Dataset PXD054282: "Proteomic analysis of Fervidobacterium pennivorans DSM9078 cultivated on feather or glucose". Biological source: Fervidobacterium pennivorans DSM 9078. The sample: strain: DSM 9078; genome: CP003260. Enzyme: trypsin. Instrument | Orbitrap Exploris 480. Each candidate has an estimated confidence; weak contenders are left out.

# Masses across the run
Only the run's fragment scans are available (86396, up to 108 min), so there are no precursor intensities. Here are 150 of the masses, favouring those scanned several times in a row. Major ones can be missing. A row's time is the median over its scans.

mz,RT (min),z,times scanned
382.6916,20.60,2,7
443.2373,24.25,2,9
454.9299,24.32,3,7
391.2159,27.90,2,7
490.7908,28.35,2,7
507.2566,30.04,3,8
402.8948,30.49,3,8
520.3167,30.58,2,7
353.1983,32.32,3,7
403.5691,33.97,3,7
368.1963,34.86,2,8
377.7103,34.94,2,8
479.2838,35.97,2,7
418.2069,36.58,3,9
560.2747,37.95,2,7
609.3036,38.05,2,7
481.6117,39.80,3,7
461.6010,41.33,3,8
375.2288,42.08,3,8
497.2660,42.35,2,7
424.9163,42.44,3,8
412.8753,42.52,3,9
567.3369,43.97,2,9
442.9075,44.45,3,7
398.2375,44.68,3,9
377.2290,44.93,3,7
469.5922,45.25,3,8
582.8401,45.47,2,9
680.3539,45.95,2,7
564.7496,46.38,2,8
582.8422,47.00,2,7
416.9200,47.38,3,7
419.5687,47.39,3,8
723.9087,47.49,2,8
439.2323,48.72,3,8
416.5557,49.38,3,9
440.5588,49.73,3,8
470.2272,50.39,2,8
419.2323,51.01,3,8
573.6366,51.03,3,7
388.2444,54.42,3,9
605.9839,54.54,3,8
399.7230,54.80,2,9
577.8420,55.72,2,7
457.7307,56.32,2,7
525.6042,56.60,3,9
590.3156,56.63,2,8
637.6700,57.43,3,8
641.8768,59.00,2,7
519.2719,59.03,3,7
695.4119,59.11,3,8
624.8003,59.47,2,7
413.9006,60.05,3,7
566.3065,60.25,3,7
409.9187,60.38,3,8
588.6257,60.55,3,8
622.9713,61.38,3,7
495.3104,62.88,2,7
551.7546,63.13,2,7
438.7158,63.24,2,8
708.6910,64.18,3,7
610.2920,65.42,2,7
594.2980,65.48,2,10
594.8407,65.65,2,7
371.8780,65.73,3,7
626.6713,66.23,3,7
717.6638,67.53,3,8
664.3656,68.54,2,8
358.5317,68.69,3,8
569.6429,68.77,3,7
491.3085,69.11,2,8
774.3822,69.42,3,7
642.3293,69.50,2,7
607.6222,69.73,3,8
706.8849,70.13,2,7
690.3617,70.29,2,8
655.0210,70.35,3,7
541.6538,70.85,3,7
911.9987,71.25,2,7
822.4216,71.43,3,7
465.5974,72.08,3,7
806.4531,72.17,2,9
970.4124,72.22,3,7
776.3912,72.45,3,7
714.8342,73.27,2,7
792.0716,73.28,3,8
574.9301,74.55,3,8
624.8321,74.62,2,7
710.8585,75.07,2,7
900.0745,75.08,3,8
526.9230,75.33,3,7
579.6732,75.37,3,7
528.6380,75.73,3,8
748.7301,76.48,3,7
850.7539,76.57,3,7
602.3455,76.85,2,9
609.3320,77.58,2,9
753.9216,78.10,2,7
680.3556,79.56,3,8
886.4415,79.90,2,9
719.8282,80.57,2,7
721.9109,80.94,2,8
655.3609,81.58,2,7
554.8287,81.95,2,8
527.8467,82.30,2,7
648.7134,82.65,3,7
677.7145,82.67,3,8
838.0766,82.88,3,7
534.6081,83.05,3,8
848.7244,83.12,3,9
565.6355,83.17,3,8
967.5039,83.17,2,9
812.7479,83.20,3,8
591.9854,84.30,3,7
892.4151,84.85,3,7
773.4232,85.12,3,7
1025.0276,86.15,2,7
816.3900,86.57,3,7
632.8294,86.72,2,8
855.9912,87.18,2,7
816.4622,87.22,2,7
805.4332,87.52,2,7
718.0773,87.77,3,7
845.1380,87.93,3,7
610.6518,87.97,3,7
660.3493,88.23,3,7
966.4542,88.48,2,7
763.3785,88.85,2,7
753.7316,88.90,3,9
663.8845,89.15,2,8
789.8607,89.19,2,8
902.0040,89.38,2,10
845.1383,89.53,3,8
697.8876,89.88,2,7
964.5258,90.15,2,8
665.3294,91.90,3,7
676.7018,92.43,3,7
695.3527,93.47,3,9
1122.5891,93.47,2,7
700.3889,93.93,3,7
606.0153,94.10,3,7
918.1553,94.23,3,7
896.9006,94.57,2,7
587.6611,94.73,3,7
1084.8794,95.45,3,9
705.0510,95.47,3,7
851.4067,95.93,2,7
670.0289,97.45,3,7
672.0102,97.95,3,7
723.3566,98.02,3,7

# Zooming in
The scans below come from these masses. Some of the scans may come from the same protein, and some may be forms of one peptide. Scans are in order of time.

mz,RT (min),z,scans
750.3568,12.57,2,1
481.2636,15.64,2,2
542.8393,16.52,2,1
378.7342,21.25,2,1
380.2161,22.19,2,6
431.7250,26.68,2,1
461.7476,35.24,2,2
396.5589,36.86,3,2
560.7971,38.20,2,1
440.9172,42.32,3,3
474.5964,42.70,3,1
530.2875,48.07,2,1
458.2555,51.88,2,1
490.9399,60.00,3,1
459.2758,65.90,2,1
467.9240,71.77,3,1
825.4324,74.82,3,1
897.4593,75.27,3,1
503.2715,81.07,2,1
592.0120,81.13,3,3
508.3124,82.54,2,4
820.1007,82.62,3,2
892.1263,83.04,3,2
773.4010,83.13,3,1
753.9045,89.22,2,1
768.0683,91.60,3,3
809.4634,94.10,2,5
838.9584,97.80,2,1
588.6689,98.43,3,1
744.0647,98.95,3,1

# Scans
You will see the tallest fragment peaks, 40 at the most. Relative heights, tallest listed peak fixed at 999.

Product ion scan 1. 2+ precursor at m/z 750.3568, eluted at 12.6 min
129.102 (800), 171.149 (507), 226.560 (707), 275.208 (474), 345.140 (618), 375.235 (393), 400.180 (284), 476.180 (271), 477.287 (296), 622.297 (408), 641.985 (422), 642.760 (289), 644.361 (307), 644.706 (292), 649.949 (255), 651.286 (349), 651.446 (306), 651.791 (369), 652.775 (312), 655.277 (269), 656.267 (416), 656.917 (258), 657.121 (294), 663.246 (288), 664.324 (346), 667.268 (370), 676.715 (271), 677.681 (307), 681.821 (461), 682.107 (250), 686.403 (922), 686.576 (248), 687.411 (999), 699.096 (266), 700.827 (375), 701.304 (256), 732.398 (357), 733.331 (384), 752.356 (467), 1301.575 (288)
Annotation: none made
Proposed sequence: no confident match

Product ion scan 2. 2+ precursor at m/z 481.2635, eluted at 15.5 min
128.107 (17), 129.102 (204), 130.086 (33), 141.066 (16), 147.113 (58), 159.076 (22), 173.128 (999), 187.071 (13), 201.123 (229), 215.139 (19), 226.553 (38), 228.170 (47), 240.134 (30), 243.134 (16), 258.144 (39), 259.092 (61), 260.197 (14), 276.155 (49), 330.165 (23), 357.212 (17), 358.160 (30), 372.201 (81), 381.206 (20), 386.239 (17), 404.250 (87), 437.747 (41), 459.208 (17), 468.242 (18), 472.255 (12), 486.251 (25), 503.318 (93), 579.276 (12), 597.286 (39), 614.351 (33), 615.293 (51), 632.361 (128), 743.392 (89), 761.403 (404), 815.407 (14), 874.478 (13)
Annotation:
147.113,y1 +K
276.155,y2 +E
404.250,y3 +K
503.318,y4 +V
632.361,y5 +E
761.403,y6 +E
381.206,y6(2+)
437.747,y7(2+) +L
201.123,b2 +SL
330.165,b3 +E
459.208,b4 +E
815.407,b7 +VKE
129.102,y1-18
130.086,y1-17
258.144,y2-18
386.239,y3-18
614.351,y5-18
743.392,y6-18
372.201,y6-18(2+)
173.128,a2
472.255,p-18(2+)
215.139,internal-LE-28
228.170,internal-VK
243.134,internal-LE
259.092,internal-EE
357.212,internal-EVK
358.160,internal-EEV
Proposed sequence: SLEEVKEK, 0.99
From: DNA-directed RNA polymerase subunit alpha (rpoA, H9UD69)

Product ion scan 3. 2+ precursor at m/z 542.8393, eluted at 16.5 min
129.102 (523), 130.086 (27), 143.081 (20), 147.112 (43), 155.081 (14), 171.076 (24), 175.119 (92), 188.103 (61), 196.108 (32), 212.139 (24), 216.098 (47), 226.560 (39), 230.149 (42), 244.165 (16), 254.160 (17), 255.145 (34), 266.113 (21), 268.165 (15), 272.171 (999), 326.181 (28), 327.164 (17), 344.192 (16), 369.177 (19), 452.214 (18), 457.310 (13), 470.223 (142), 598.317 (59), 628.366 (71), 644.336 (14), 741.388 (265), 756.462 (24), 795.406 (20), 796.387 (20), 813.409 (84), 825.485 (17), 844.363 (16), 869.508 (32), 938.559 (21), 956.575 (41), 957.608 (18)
Annotation:
147.112,y1 +K
628.366,y6
756.462,y7 +K
956.575,y9 +SI
457.310,b4
825.485,b8
938.559,b9 +L
129.102,y1-18
130.086,y1-17
Proposed sequence: KSIKPAEALK, 0.90
From: DNA-directed RNA polymerase subunit alpha (rpoA, H9UD69)

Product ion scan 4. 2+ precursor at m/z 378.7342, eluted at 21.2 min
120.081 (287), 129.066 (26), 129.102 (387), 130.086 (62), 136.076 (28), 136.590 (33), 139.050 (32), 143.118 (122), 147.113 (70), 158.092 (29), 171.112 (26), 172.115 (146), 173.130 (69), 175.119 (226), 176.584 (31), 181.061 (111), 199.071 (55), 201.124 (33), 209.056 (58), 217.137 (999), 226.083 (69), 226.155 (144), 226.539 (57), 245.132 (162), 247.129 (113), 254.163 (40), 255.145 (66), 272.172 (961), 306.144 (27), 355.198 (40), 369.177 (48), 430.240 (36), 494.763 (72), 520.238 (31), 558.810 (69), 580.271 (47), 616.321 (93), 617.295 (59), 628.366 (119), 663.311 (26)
Annotation: none made
Proposed sequence: not identified

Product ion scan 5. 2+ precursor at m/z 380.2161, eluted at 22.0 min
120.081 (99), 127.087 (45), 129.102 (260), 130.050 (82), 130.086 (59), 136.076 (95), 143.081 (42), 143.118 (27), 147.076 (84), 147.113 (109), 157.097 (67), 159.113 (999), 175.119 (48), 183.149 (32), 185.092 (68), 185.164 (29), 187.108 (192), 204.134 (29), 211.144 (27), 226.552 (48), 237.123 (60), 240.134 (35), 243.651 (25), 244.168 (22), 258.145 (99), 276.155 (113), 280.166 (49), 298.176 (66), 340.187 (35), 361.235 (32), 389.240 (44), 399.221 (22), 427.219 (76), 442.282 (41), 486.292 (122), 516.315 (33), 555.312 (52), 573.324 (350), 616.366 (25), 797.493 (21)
Annotation:
147.113,y1 +K
276.155,y2 +E
389.240,y3 +L
486.292,y4 +P
243.651,y4(2+)
573.324,y5 +S
187.108,b2 +SV
129.102,y1-18
130.086,y1-17
258.145,y2-18
555.312,y5-18
159.113,a2
157.097,internal-SP-28
183.149,internal-PL-28
185.092,internal-SP
211.144,internal-PL
280.166,internal-SPL-18
298.176,internal-SPL
340.187,internal-PLE
427.219,internal-SPLE
Proposed sequence: SVSPLEK, 0.99
From: DNA-directed RNA polymerase subunit alpha (rpoA, H9UD69)

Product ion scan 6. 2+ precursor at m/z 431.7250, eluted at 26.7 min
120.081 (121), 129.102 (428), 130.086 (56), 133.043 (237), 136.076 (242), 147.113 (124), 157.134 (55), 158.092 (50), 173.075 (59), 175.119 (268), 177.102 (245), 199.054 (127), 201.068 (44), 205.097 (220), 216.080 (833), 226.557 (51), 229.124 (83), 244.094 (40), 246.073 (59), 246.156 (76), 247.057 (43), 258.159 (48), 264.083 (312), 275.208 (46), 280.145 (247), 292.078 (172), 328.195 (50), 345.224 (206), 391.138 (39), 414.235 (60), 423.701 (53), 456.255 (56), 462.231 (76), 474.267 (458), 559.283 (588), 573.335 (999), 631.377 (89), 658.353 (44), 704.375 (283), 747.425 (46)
Annotation:
175.119,y1 +R
462.231,y4 +ASE
280.145,y5(2+) +P
658.353,y6 +V
205.097,b2 +GF
559.283,b6
158.092,y1-17
177.102,a2
120.081,imm. F
Proposed sequence: GFVPASER, 0.99
From: DNA-directed RNA polymerase subunit alpha (rpoA, H9UD69)
Probably co-isolated: C[Carbamidomethyl]MVEVAR, 2+, precursor 432.71. Ions: y2 246.156, b2 292.078, y3 345.224, y4 474.267, y5 573.335, y6 704.375

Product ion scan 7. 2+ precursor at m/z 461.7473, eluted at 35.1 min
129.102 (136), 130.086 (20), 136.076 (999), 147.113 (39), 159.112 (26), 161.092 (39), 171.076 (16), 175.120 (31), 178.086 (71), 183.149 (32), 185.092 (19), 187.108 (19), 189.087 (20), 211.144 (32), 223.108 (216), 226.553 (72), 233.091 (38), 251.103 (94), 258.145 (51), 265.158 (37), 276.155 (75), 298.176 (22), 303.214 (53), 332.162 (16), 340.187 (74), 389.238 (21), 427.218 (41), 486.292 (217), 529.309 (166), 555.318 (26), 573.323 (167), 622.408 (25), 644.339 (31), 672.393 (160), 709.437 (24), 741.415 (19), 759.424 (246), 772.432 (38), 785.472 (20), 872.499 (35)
Relative to scan 5, the neutral mass is about 163.06 Da heavier. Recurring here: that scan's y1, y2, y3, y4 and y5.
Annotation:
147.113,y1 +K
276.155,y2 +E
389.238,y3 +L
486.292,y4 +P
573.323,y5 +S
672.393,y6 +V
759.424,y7 +S
251.103,b2 +YS
129.102,y1-18
130.086,y1-17
258.145,y2-18
555.318,y5-18
741.415,y7-18
233.091,b2-18
332.162,b3-18
223.108,a2
159.112,internal-SV-28
183.149,internal-PL-28
185.092,internal-SP
187.108,internal-SV
211.144,internal-PL
298.176,internal-SPL
340.187,internal-PLE
427.218,internal-SPLE
136.076,imm. Y
Proposed sequence: YSVSPLEK, 0.99
From: DNA-directed RNA polymerase subunit alpha (rpoA, H9UD69)

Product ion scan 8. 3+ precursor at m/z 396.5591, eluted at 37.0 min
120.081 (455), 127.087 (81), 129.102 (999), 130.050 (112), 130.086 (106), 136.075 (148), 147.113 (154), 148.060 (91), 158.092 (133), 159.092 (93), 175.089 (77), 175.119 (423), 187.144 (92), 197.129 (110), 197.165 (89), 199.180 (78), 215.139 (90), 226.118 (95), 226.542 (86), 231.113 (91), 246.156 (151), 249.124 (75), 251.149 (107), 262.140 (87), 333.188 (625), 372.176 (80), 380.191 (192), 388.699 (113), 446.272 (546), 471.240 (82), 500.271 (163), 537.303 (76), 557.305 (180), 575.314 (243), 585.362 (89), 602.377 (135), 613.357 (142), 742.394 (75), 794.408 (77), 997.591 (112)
Annotation:
175.119,y1 +R
246.156,y2 +A
333.188,y3 +S
446.272,y4 +L
575.314,y5 +E
500.271,b4
613.357,b5 +L
742.394,b6 +E
158.092,y1-17
557.305,y5-18
585.362,a5
372.176,internal-IEE
Proposed sequence: KIEELELSAR, 0.99
From: DNA-directed RNA polymerase subunit alpha (rpoA, H9UD69)

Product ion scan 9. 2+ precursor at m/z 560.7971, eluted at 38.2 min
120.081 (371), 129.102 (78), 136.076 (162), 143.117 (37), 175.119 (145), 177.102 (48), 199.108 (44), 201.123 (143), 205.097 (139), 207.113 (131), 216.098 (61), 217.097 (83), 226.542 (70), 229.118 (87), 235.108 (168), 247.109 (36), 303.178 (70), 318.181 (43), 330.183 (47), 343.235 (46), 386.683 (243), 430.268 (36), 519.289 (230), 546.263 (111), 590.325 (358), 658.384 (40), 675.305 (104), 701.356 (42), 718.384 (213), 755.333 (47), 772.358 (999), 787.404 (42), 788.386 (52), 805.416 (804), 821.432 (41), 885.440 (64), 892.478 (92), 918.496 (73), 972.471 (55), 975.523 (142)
Annotation:
343.235,y3 +PVK
430.268,y4 +S
658.384,y6 +VE
821.432,y7 +Y
892.478,y8 +A
229.118,b2 +VE
129.102,y1-18
201.123,a2
136.076,imm. Y
Proposed sequence: VEAYVESPVK, 0.90
From: DNA-directed RNA polymerase subunit alpha (rpoA, H9UD69)

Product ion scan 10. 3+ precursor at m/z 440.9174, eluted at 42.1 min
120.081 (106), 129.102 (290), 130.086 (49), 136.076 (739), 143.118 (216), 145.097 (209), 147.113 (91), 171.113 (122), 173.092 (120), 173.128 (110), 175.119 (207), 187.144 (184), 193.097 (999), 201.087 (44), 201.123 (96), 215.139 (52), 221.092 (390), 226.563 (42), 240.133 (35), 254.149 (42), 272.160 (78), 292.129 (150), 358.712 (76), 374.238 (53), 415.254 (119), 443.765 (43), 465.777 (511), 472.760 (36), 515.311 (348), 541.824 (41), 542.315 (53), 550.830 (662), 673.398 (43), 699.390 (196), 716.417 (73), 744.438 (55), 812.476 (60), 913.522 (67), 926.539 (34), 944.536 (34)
Annotation:
175.119,y1 +R
716.417,y6
358.712,y6(2+)
415.254,y7(2+) +I
465.777,y8(2+) +T
515.311,y9(2+) +V
550.830,y10(2+) +A
221.092,b2 +GY
292.129,b3 +A
699.390,y6-17
812.476,y7-17
913.522,y8-17
541.824,y10-18(2+)
542.315,y10-17(2+)
193.097,a2
143.118,internal-AV-28
171.113,internal-AV
173.128,internal-VT-28
187.144,internal-TI-28
201.123,internal-VT
215.139,internal-TI
254.149,internal-AVT-18
272.160,internal-AVT
136.076,imm. Y
Proposed sequence: GYAVTIGNTLRR, 0.99
From: DNA-directed RNA polymerase subunit alpha (rpoA, H9UD69)

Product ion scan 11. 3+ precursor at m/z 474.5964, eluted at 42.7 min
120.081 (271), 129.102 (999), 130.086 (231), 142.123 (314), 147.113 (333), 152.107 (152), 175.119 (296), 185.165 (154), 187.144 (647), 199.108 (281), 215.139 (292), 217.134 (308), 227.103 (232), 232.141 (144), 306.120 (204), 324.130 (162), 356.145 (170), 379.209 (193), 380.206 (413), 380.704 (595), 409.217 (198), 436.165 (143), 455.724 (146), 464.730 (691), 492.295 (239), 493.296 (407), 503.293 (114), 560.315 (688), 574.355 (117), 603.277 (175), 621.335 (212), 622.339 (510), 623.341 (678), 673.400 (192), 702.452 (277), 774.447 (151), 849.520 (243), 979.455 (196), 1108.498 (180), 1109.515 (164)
Annotation:
175.119,y1 +R
503.293,y4 +NTL
560.315,y5 +G
673.400,y6 +I
774.447,y7 +T
Proposed sequence: EKGYAVTIGNTLR, 0.90
From: DNA-directed RNA polymerase subunit alpha (rpoA, H9UD69)

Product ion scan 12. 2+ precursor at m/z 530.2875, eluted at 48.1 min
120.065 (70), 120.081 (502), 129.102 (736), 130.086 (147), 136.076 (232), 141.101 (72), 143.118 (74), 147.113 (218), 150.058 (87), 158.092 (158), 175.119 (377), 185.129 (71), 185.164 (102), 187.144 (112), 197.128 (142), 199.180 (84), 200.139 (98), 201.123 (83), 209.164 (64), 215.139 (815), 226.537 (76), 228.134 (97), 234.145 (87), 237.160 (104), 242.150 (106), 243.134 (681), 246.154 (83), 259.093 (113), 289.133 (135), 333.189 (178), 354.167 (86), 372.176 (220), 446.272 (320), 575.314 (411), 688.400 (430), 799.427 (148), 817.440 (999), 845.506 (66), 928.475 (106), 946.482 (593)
Relative to scan 8, the neutral mass is about 128.10 Da lighter. Shared peaks include that scan's y1, y2, y3, y4 and y5. Shifted by that mass: scan 8's b4 to 372.176 (b3 here).
Annotation:
175.119,y1 +R
246.154,y2 +A
333.189,y3 +S
446.272,y4 +L
575.314,y5 +E
688.400,y6 +L
817.440,y7 +E
946.482,y8 +E
243.134,b2 +IE
372.176,b3 +E
158.092,y1-17
799.427,y7-18
928.475,y8-18
354.167,b3-18
215.139,a2
201.123,internal-LS
259.093,internal-EE
Proposed sequence: IEELELSAR, 0.99
From: DNA-directed RNA polymerase subunit alpha (rpoA, H9UD69)

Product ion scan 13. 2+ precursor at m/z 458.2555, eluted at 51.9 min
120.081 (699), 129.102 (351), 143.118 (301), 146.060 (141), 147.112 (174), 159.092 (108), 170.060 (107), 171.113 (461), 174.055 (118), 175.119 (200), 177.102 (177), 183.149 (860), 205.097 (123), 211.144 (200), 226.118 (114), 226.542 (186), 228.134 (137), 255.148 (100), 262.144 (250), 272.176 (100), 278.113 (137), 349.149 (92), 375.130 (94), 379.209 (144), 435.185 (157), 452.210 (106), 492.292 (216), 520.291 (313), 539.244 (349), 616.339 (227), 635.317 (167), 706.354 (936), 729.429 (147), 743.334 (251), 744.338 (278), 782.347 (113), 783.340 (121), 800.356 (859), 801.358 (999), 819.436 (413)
Annotation:
175.119,y1 +R
616.339,y5
729.429,y6 +L
272.176,a2
159.092,imm. W
Proposed sequence: WLVENVR, 0.65
From: DNA-directed RNA polymerase subunit alpha (rpoA, H9UD69), if the peptide is right

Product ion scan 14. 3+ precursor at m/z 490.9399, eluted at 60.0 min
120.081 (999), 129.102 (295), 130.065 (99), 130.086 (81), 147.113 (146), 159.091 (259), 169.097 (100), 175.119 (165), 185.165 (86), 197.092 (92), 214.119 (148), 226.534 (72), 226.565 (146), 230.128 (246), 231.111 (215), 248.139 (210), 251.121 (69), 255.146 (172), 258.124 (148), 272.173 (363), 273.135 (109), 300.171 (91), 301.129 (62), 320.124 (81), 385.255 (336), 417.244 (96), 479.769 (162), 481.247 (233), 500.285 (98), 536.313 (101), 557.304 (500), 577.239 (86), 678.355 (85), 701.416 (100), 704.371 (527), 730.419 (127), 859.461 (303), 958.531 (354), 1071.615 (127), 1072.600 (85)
Annotation:
147.113,y1 +K
730.419,y6
859.461,y7 +E
958.531,y8 +V
479.769,y8(2+)
1071.615,y9 +L
536.313,y9(2+)
214.119,b2 +VN
129.102,y1-18
130.086,y1-17
500.285,y4-17
197.092,b2-17
159.091,imm. W
Proposed sequence: VNWLVENVRVDK, 0.99
From: DNA-directed RNA polymerase subunit alpha (rpoA, H9UD69)

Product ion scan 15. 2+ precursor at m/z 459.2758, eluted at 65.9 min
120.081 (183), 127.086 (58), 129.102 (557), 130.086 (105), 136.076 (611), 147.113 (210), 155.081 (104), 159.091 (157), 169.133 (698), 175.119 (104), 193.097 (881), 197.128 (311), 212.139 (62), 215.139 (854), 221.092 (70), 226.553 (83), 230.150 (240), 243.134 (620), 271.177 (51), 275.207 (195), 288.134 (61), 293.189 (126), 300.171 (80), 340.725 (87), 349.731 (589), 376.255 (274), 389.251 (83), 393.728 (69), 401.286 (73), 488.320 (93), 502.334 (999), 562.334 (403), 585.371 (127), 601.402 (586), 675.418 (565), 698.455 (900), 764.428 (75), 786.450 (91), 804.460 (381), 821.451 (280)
Annotation:
147.113,y1 +K
275.207,y2 +K
376.255,y3 +T
562.334,y4 +W
675.418,y5 +I
804.460,y6 +E
243.134,b2 +LE
129.102,y1-18
130.086,y1-17
786.450,y6-18
393.728,y6-18(2+)
215.139,a2
159.091,imm. W
Proposed sequence: LEIWTKK, 0.99
From: DNA-directed RNA polymerase subunit alpha (rpoA, H9UD69)

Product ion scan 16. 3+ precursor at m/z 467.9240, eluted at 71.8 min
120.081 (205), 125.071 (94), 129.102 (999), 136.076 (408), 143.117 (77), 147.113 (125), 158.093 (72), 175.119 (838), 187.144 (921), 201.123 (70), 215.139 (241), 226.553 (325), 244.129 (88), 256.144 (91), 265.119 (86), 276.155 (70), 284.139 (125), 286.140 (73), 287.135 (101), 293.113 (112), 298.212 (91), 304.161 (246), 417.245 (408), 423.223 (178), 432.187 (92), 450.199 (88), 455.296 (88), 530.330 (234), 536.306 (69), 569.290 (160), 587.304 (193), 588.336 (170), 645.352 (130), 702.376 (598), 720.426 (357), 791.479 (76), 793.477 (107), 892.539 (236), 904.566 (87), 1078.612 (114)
Annotation:
175.119,y1 +R
304.161,y2 +E
417.245,y3 +L
530.330,y4 +L
645.352,y5 +D
702.376,y6 +G
244.129,b2 +DK
587.304,b5 +IET
158.093,y1-17
287.135,y2-17
569.290,b5-18
286.140,internal-IGD
Proposed sequence: DKIETIGDLLER, 0.98
From: DNA-directed RNA polymerase subunit alpha (rpoA, H9UD69)

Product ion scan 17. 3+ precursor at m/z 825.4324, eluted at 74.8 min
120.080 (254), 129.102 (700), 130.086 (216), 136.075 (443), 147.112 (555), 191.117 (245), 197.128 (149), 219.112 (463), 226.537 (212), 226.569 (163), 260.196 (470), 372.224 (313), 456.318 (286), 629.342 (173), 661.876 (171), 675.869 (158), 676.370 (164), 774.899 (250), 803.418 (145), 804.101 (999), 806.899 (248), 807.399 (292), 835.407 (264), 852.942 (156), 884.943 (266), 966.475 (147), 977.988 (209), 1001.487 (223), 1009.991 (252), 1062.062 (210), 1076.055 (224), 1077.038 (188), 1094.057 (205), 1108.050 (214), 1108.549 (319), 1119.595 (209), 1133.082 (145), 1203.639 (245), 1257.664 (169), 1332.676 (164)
Annotation:
147.112,y1 +K
260.196,y2 +L
456.318,y4 +PV
675.869,b11(2+)
806.899,b13(2+) +M[Oxidation]D
835.407,b14(2+) +G
884.943,b15(2+) +V
966.475,b16(2+) +Y
1009.991,b17(2+) +S
1108.050,b19(2+) +PV
129.102,y1-18
130.086,y1-17
1094.057,y19-17(2+)
804.101,p-64(3+)
136.075,imm. Y
676.370,b11(2+) 13C
807.399,b13(2+) 13C
1108.549,b19(2+) 13C
Proposed sequence: RNERPEIGWIVM[Oxidation]DGVYSPVLK, 0.90
From: DNA-directed RNA polymerase subunit alpha (rpoA, H9UD69)

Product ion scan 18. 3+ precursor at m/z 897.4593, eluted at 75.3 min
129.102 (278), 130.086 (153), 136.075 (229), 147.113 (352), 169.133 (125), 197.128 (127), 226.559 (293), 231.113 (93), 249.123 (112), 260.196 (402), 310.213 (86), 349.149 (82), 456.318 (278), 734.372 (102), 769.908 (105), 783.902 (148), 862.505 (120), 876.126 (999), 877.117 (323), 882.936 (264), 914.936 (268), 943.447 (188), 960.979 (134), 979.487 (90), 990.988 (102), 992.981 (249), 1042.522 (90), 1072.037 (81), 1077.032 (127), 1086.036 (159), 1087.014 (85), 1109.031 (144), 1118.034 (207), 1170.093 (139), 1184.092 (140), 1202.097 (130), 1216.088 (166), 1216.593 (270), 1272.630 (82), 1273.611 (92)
Against scan 17, the neutral mass is about 216.08 Da heavier. The peaks in common include that scan's y1, y2 and y4. Shifted by that mass, divided by the ion's charge: scan 17's b11(2+) to 783.902 (b13(2+) here), b13(2+) to 914.936 (b15(2+) here), b14(2+) to 943.447 (b16(2+) here), b15(2+) to 992.981 (b17(2+) here), b17(2+) to 1118.034 (b19(2+) here).
Annotation:
147.113,y1 +K
260.196,y2 +L
456.318,y4 +PV
862.505,y8
734.372,b12(2+)
783.902,b13(2+) +V
914.936,b15(2+) +M[Oxidation]D
943.447,b16(2+) +G
992.981,b17(2+) +V
1118.034,b19(2+) +YS
1216.088,b21(2+) +PV
1272.630,b22(2+) +L
129.102,y1-18
130.086,y1-17
1109.031,b19-18(2+)
876.126,p-64(3+)
169.133,internal-PV-28
197.128,internal-PV
310.213,internal-PVL
136.075,imm. Y
1216.593,b21(2+) 13C
Proposed sequence: SERNERPEIGWIVM[Oxidation]DGVYSPVLK, 0.90
From: DNA-directed RNA polymerase subunit alpha (rpoA, H9UD69)

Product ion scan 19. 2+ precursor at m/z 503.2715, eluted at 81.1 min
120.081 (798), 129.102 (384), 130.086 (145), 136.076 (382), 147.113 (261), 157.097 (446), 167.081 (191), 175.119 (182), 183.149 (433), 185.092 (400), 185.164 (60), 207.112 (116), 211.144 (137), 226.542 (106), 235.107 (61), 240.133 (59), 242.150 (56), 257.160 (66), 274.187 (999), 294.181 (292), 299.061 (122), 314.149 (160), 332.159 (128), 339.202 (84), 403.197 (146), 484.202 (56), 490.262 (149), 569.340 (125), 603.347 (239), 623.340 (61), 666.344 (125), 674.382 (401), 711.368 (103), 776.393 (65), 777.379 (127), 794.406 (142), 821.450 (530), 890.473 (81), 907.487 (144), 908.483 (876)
Annotation:
175.119,y1 +R
274.187,y2 +V
490.262,y4 +TD
603.347,y5 +I
674.382,y6 +A
821.450,y7 +F
908.483,y8 +S
185.092,b2 +PS
332.159,b3 +F
403.197,b4 +A
257.160,y2-17
890.473,y8-18
167.081,b2-18
314.149,b3-18
157.097,a2
207.112,internal-SF-28
235.107,internal-SF
120.081,imm. F
Proposed sequence: PSFAITDVR, 0.99
From: DNA-directed RNA polymerase subunit alpha (rpoA, H9UD69)

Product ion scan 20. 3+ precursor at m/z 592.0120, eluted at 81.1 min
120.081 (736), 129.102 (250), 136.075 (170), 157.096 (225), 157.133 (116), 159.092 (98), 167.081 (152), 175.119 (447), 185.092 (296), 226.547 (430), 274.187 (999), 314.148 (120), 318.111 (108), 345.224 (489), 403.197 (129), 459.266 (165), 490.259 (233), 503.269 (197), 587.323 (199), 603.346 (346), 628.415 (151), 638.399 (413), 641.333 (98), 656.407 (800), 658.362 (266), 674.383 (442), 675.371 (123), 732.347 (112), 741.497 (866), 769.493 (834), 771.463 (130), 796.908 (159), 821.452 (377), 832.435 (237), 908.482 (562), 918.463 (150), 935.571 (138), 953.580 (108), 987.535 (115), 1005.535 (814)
Against scan 19, the neutral mass is about 768.49 Da heavier. Recurring here: scan 19's y1, y2, y4, y5, y6, y7 and y8. Moved by the same mass: scan 19's b2 to 953.580 (b9 here).
Annotation:
175.119,y1 +R
274.187,y2 +V
490.259,y4 +TD
603.346,y5 +I
674.383,y6 +A
821.452,y7 +F
908.482,y8 +S
1005.535,y9 +P
503.269,y9(2+)
656.407,b6
769.493,b7 +I
953.580,b9 +PS
120.081,b2-17(2+)
638.399,b6-18
935.571,b9-18
628.415,a6
741.497,a7
157.096,internal-PS-28
167.081,internal-PS-18
185.092,internal-PS
403.197,internal-PSFA
Proposed sequence: RVLLSSIPSFAITDVR, 0.99
From: DNA-directed RNA polymerase subunit alpha (rpoA, H9UD69)

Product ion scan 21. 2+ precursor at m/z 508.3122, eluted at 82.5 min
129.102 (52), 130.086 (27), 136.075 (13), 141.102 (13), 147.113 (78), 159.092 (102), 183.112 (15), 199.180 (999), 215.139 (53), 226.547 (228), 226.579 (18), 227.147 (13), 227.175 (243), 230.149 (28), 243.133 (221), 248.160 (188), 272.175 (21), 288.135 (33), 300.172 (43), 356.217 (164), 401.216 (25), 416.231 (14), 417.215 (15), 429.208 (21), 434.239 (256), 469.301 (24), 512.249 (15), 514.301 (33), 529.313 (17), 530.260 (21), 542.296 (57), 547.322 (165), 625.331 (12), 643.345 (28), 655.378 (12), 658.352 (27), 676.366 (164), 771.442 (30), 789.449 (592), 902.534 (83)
Annotation:
147.113,y1 +K
248.160,y2 +T
434.239,y3 +W
547.322,y4 +I
676.366,y5 +E
789.449,y6 +L
902.534,y7 +I
227.175,b2 +LI
469.301,b4 +LE
129.102,y1-18
130.086,y1-17
230.149,y2-18
416.231,y3-18
417.215,y3-17
529.313,y4-18
658.352,y5-18
771.442,y6-18
199.180,a2
215.139,internal-LE-28
243.133,internal-LE
272.175,internal-IW-28
288.135,internal-WT
300.172,internal-IW
356.217,internal-ILE
401.216,internal-IWT
530.260,internal-EIWT
542.296,internal-LEIW
159.092,imm. W
Proposed sequence: LILEIWTK, 0.99
From: DNA-directed RNA polymerase subunit alpha (rpoA, H9UD69)

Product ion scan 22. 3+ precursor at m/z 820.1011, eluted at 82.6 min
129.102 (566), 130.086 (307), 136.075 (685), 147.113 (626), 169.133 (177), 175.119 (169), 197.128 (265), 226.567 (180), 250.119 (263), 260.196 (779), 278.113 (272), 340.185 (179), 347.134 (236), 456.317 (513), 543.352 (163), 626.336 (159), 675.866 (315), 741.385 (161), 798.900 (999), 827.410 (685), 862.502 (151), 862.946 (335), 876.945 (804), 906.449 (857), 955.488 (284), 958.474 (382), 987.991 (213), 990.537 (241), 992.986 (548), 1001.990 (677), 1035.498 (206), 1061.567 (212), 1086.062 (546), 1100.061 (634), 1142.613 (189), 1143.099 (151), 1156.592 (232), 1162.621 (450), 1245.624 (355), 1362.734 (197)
Against scan 17, this peptide measures about 15.99 Da lighter. Recurring here: that scan's b11(2+), y1, y2 and y4. Shifted by that mass, divided by the ion's charge: that scan's b13(2+) to 798.900, b14(2+) to 827.410, b15(2+) to 876.945, b16(2+) to 958.474, b17(2+) to 1001.990.
Annotation:
147.113,y1 +K
260.196,y2 +L
456.317,y4 +PV
543.352,y5 +S
862.502,y8 +GVY
626.336,b10(2+)
675.866,b11(2+) +V
741.385,b12(2+) +M
798.900,b13(2+) +D
827.410,b14(2+) +G
876.945,b15(2+) +V
958.474,b16(2+) +Y
1001.990,b17(2+) +S
1100.061,b19(2+) +PV
1156.592,b20(2+) +L
129.102,y1-18
130.086,y1-17
1086.062,y19-17(2+)
992.986,b17-18(2+)
169.133,internal-PV-28
197.128,internal-PV
340.185,internal-PEI
136.075,imm. Y
Proposed sequence: RNERPEIGWIVMDGVYSPVLK, 0.99
From: DNA-directed RNA polymerase subunit alpha (rpoA, H9UD69)

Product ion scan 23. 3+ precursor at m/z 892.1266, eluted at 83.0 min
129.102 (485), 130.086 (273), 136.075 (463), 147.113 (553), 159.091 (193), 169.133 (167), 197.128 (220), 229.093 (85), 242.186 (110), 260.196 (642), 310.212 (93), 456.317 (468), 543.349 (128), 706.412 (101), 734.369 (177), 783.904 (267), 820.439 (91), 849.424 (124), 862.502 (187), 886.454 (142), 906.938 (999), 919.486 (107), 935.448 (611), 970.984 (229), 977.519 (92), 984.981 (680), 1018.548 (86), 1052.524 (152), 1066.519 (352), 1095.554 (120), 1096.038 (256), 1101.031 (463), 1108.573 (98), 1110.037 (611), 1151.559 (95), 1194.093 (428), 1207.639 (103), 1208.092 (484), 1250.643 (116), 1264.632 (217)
Relative to scan 18, this peptide measures about 16.00 Da lighter. Recurring here: scan 18's b12(2+), b13(2+), y1, y2, y4 and y8. Shifted by that mass, divided by the ion's charge: scan 18's b15(2+) to 906.938, b16(2+) to 935.448, b17(2+) to 984.981, b19(2+) to 1110.037, b21(2+) to 1208.092.
Annotation:
147.113,y1 +K
260.196,y2 +L
456.317,y4 +PV
543.349,y5 +S
706.412,y6 +Y
862.502,y8 +GV
1108.573,y10 +MD
1207.639,y11 +V
734.369,b12(2+)
783.904,b13(2+) +V
849.424,b14(2+) +M
906.938,b15(2+) +D
935.448,b16(2+) +G
984.981,b17(2+) +V
1066.519,b18(2+) +Y
1110.037,b19(2+) +S
1208.092,b21(2+) +PV
1264.632,b22(2+) +L
129.102,y1-18
130.086,y1-17
242.186,y2-18
1101.031,b19-18(2+)
886.454,p-17(3+)
169.133,internal-PV-28
197.128,internal-PV
310.212,internal-PVL
136.075,imm. Y
159.091,imm. W
Proposed sequence: SERNERPEIGWIVMDGVYSPVLK, 0.90
From: DNA-directed RNA polymerase subunit alpha (rpoA, H9UD69)

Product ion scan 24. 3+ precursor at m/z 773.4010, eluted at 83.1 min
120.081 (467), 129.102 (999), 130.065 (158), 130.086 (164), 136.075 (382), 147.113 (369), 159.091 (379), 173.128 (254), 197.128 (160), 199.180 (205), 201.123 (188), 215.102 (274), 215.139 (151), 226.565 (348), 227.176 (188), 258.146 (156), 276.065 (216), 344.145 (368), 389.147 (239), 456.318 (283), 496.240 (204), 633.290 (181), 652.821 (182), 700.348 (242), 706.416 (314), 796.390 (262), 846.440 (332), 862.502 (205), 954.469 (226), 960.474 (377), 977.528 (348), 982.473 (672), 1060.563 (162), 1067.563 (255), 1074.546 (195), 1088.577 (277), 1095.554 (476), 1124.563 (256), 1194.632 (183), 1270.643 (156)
Against scan 18, the neutral mass is about 372.17 Da lighter. Recurring here: that scan's y1, y4 and y8.
Annotation:
147.113,y1 +K
456.318,y4 +PVL
706.416,y6 +YS
862.502,y8 +GV
977.528,y9 +D
1124.563,y10 +M[Oxidation]
796.390,b7
982.473,b8 +W
1095.554,b9 +I
1194.632,b10 +V
129.102,y1-18
130.086,y1-17
1060.563,y10-64
1067.563,a9
136.075,imm. Y
159.091,imm. W
Proposed sequence: NERPEIGWIVM[Oxidation]DGVYSPVLK, 0.90
From: DNA-directed RNA polymerase subunit alpha (rpoA, H9UD69)

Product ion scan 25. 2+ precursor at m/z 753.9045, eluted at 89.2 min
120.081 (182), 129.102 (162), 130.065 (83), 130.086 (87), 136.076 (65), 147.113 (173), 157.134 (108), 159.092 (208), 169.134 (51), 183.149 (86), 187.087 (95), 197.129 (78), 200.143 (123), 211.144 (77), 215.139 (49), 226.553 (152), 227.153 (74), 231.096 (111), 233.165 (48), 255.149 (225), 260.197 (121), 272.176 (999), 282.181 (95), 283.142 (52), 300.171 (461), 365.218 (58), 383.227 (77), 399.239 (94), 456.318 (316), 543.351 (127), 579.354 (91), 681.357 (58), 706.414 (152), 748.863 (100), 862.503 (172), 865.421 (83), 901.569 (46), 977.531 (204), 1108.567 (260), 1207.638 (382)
Against scan 22, this peptide measures about 951.49 Da lighter. The peaks in common include that scan's y1, y2, y4, y5 and y8.
Annotation:
147.113,y1 +K
260.197,y2 +L
456.318,y4 +PV
543.351,y5 +S
706.414,y6 +Y
862.503,y8 +GV
977.531,y9 +D
1108.567,y10 +M
1207.638,y11 +V
300.171,b2 +WI
399.239,b3 +V
129.102,y1-18
130.086,y1-17
272.176,a2
169.134,internal-PV-28
197.129,internal-PV
136.076,imm. Y
159.092,imm. W
Proposed sequence: WIVMDGVYSPVLK, 0.99
From: DNA-directed RNA polymerase subunit alpha (rpoA, H9UD69)

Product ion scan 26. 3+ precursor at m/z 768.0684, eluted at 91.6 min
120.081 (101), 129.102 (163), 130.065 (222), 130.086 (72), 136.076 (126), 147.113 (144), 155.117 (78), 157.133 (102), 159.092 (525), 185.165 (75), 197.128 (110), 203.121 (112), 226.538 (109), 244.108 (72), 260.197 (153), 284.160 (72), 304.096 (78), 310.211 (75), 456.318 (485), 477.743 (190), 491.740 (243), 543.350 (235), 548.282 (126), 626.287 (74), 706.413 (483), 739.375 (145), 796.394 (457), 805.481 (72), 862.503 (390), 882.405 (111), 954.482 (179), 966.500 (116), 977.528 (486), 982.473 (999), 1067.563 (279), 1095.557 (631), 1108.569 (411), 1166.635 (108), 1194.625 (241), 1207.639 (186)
Relative to scan 24, the neutral mass is about 16.00 Da lighter. Shared peaks include that scan's b8, b9, b10, y1, y4, y6, y8 and y9. Shifted by that mass: scan 24's y10 to 1108.569.
Annotation:
147.113,y1 +K
260.197,y2 +L
456.318,y4 +PV
543.350,y5 +S
706.413,y6 +Y
805.481,y7 +V
862.503,y8 +G
977.528,y9 +D
1108.569,y10 +M
1207.639,y11 +V
626.287,b5
739.375,b6 +I
796.394,b7 +G
982.473,b8 +W
491.740,b8(2+)
1095.557,b9 +I
548.282,b9(2+)
1194.625,b10 +V
129.102,y1-18
130.086,y1-17
954.482,a8
1067.563,a9
1166.635,a10
197.128,internal-PV
244.108,internal-GW
284.160,internal-SPV
304.096,internal-MDG
310.211,internal-PVL
136.076,imm. Y
159.092,imm. W
Proposed sequence: NERPEIGWIVMDGVYSPVLK, 0.99
From: DNA-directed RNA polymerase subunit alpha (rpoA, H9UD69)

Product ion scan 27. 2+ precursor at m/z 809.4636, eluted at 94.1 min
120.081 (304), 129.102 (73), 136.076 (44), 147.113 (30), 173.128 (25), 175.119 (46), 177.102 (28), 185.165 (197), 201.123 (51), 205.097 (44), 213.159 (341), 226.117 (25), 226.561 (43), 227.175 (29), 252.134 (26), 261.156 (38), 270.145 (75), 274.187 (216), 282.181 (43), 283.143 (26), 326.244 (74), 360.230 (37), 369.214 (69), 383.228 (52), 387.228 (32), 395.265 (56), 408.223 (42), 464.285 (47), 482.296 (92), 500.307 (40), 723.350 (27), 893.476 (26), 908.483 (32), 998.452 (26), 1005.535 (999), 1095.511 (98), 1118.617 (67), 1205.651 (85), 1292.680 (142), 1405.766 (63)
Relative to scan 20, the neutral mass is about 156.10 Da lighter. Shared peaks include scan 20's y1, y2, y8 and y9. Shifted by that mass: that scan's b6 to 500.307 (b5 here).
Annotation:
175.119,y1 +R
274.187,y2 +V
908.483,y8
1005.535,y9 +P
1118.617,y10 +I
1205.651,y11 +S
1292.680,y12 +S
1405.766,y13 +L
213.159,b2 +VL
326.244,b3 +L
500.307,b5 +SS
395.265,b4-18
482.296,b5-18
185.165,a2
173.128,internal-LS-28
201.123,internal-LS
227.175,internal-LL
120.081,imm. F
Proposed sequence: VLLSSIPSFAITDVR, 0.99
From: DNA-directed RNA polymerase subunit alpha (rpoA, H9UD69)

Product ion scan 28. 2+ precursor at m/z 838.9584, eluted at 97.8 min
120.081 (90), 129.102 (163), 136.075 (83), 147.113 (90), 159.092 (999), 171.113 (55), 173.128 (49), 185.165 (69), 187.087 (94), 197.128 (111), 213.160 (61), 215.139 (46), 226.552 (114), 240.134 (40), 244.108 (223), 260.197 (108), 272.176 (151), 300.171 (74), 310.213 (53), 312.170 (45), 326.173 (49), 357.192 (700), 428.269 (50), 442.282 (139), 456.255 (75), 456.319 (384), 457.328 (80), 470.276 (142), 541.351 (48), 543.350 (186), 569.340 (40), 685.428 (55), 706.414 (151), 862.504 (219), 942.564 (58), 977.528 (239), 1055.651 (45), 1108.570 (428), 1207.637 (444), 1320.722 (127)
Relative to scan 25, this peptide measures about 170.11 Da heavier. Recurring here: scan 25's y2, y4, y5, y6, y8, y9, y10 and y11. Shifted by that mass: scan 25's b2 to 470.276 (b4 here), b3 to 569.340 (b5 here).
Annotation:
147.113,y1 +K
260.197,y2 +L
456.319,y4 +PV
543.350,y5 +S
706.414,y6 +Y
862.504,y8 +GV
977.528,y9 +D
1108.570,y10 +M
1207.637,y11 +V
1320.722,y12 +I
171.113,b2 +IG
357.192,b3 +W
470.276,b4 +I
569.340,b5 +V
129.102,y1-18
442.282,a4
541.351,a5
185.165,internal-IV-28
197.128,internal-PV
213.160,internal-IV
244.108,internal-GW
272.176,internal-WI-28
300.171,internal-WI
310.213,internal-PVL
136.075,imm. Y
159.092,imm. W
Proposed sequence: IGWIVMDGVYSPVLK, 0.99
From: DNA-directed RNA polymerase subunit alpha (rpoA, H9UD69)

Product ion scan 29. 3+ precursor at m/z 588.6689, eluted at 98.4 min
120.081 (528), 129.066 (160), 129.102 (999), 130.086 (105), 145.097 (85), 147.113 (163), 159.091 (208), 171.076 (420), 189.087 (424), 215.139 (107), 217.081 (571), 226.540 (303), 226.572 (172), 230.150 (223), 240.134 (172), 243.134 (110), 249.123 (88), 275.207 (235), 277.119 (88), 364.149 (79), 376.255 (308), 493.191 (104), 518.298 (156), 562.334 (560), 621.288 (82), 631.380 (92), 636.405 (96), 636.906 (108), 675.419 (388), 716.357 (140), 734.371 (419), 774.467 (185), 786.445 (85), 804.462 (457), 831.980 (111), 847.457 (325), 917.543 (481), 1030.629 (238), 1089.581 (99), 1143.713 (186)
Compared with scan 15, the neutral mass is about 846.45 Da heavier. Recurring here: that scan's y1, y2, y3, y4, y5 and y6. Moved by the same mass: scan 15's b2 to 1089.581 (b9 here).
Annotation:
147.113,y1 +K
275.207,y2 +K
376.255,y3 +T
562.334,y4 +W
675.419,y5 +I
804.462,y6 +E
917.543,y7 +L
1030.629,y8 +I
1143.713,y9 +L
636.405,y10(2+) +K
774.467,y12(2+) +FE
831.980,y13(2+) +D
217.081,b2 +TD
364.149,b3 +F
493.191,b4 +E
621.288,b5 +K
734.371,b6 +L
847.457,b7 +I
1089.581,b9 +LE
129.102,y1-18
130.086,y1-17
786.445,y6-18
716.357,b6-18
189.087,a2
215.139,internal-LE-28
230.150,internal-TK
243.134,internal-LE
249.123,internal-FE-28
277.119,internal-FE
518.298,internal-FEKL
120.081,imm. F
159.091,imm. W
636.906,y10(2+) 13C
Proposed sequence: TDFEKLILEIWTKK, 0.99
From: DNA-directed RNA polymerase subunit alpha (rpoA, H9UD69)

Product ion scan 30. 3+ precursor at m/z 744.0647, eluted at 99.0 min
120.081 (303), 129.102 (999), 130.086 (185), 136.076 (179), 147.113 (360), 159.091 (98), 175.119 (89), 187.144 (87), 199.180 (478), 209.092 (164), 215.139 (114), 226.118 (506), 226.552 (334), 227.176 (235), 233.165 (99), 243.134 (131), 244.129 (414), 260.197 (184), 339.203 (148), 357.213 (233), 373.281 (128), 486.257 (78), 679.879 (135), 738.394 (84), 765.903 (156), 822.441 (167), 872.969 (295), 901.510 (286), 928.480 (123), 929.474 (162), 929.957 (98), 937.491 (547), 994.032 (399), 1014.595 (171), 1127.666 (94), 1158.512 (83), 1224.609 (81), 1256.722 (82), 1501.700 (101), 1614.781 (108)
Annotation:
147.113,y1 +K
260.197,y2 +L
373.281,y3 +L
187.144,y3(2+)
679.879,y11(2+)
765.903,y13(2+) +GD
822.441,y14(2+) +I
872.969,y15(2+) +T
937.491,y16(2+) +E
994.032,y17(2+) +I
244.129,b2 +DK
357.213,b3 +I
486.257,b4 +E
129.102,y1-18
130.086,y1-17
928.480,y16-18(2+)
226.118,b2-18
339.203,b3-18
738.394,p-17(3+)
199.180,internal-LL-28
215.139,internal-TI
227.176,internal-LL
243.134,internal-IE
Proposed sequence: DKIETIGDLLERTEEDLLK, 0.99
From: DNA-directed RNA polymerase subunit alpha (rpoA, H9UD69)

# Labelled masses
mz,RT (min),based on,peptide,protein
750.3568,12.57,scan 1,not assigned,-
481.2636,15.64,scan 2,SLEEVKEK,rpoA
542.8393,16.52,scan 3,KSIKPAEALK,rpoA
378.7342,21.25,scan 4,not assigned,-
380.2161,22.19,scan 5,SVSPLEK,rpoA
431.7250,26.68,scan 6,GFVPASER,rpoA
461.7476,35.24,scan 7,YSVSPLEK,rpoA
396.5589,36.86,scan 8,KIEELELSAR,rpoA
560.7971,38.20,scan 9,VEAYVESPVK,rpoA
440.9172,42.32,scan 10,GYAVTIGNTLRR,rpoA
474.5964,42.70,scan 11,EKGYAVTIGNTLR,rpoA
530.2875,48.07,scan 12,IEELELSAR,rpoA
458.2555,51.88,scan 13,WLVENVR (uncertain),"rpoA, if the peptide is right"
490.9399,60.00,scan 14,VNWLVENVRVDK,rpoA
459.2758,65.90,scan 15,LEIWTKK,rpoA
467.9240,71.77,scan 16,DKIETIGDLLER,rpoA
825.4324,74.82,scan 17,RNERPEIGWIVM[Oxidation]DGVYSPVLK,rpoA
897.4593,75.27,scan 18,SERNERPEIGWIVM[Oxidation]DGVYSPVLK,rpoA
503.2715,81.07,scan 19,PSFAITDVR,rpoA
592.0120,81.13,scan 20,RVLLSSIPSFAITDVR,rpoA
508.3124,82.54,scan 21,LILEIWTK,rpoA
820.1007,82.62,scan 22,RNERPEIGWIVMDGVYSPVLK,rpoA
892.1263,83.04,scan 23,SERNERPEIGWIVMDGVYSPVLK,rpoA
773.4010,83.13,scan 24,NERPEIGWIVM[Oxidation]DGVYSPVLK,rpoA
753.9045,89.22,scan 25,WIVMDGVYSPVLK,rpoA
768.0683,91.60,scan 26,NERPEIGWIVMDGVYSPVLK,rpoA
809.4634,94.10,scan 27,VLLSSIPSFAITDVR,rpoA
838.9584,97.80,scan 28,IGWIVMDGVYSPVLK,rpoA
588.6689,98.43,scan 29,TDFEKLILEIWTKK,rpoA
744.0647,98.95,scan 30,DKIETIGDLLERTEEDLLK,rpoA

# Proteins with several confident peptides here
- Scans 2, 3, 5, 6, 7, 8, 9, 10, 11, 12, 14, 15, 16, 17, 18, 19, 20, 21, 22, 23, 24, 25, 26, 27, 28, 29 and 30: 24 peptides of DNA-directed RNA polymerase subunit alpha (rpoA, H9UD69). These scans cover residues 25-59, 93-102, 153-192, 194-216, 264-273, 281-299 and 307-314 of its 328 residues. Scan 13 may belong here too.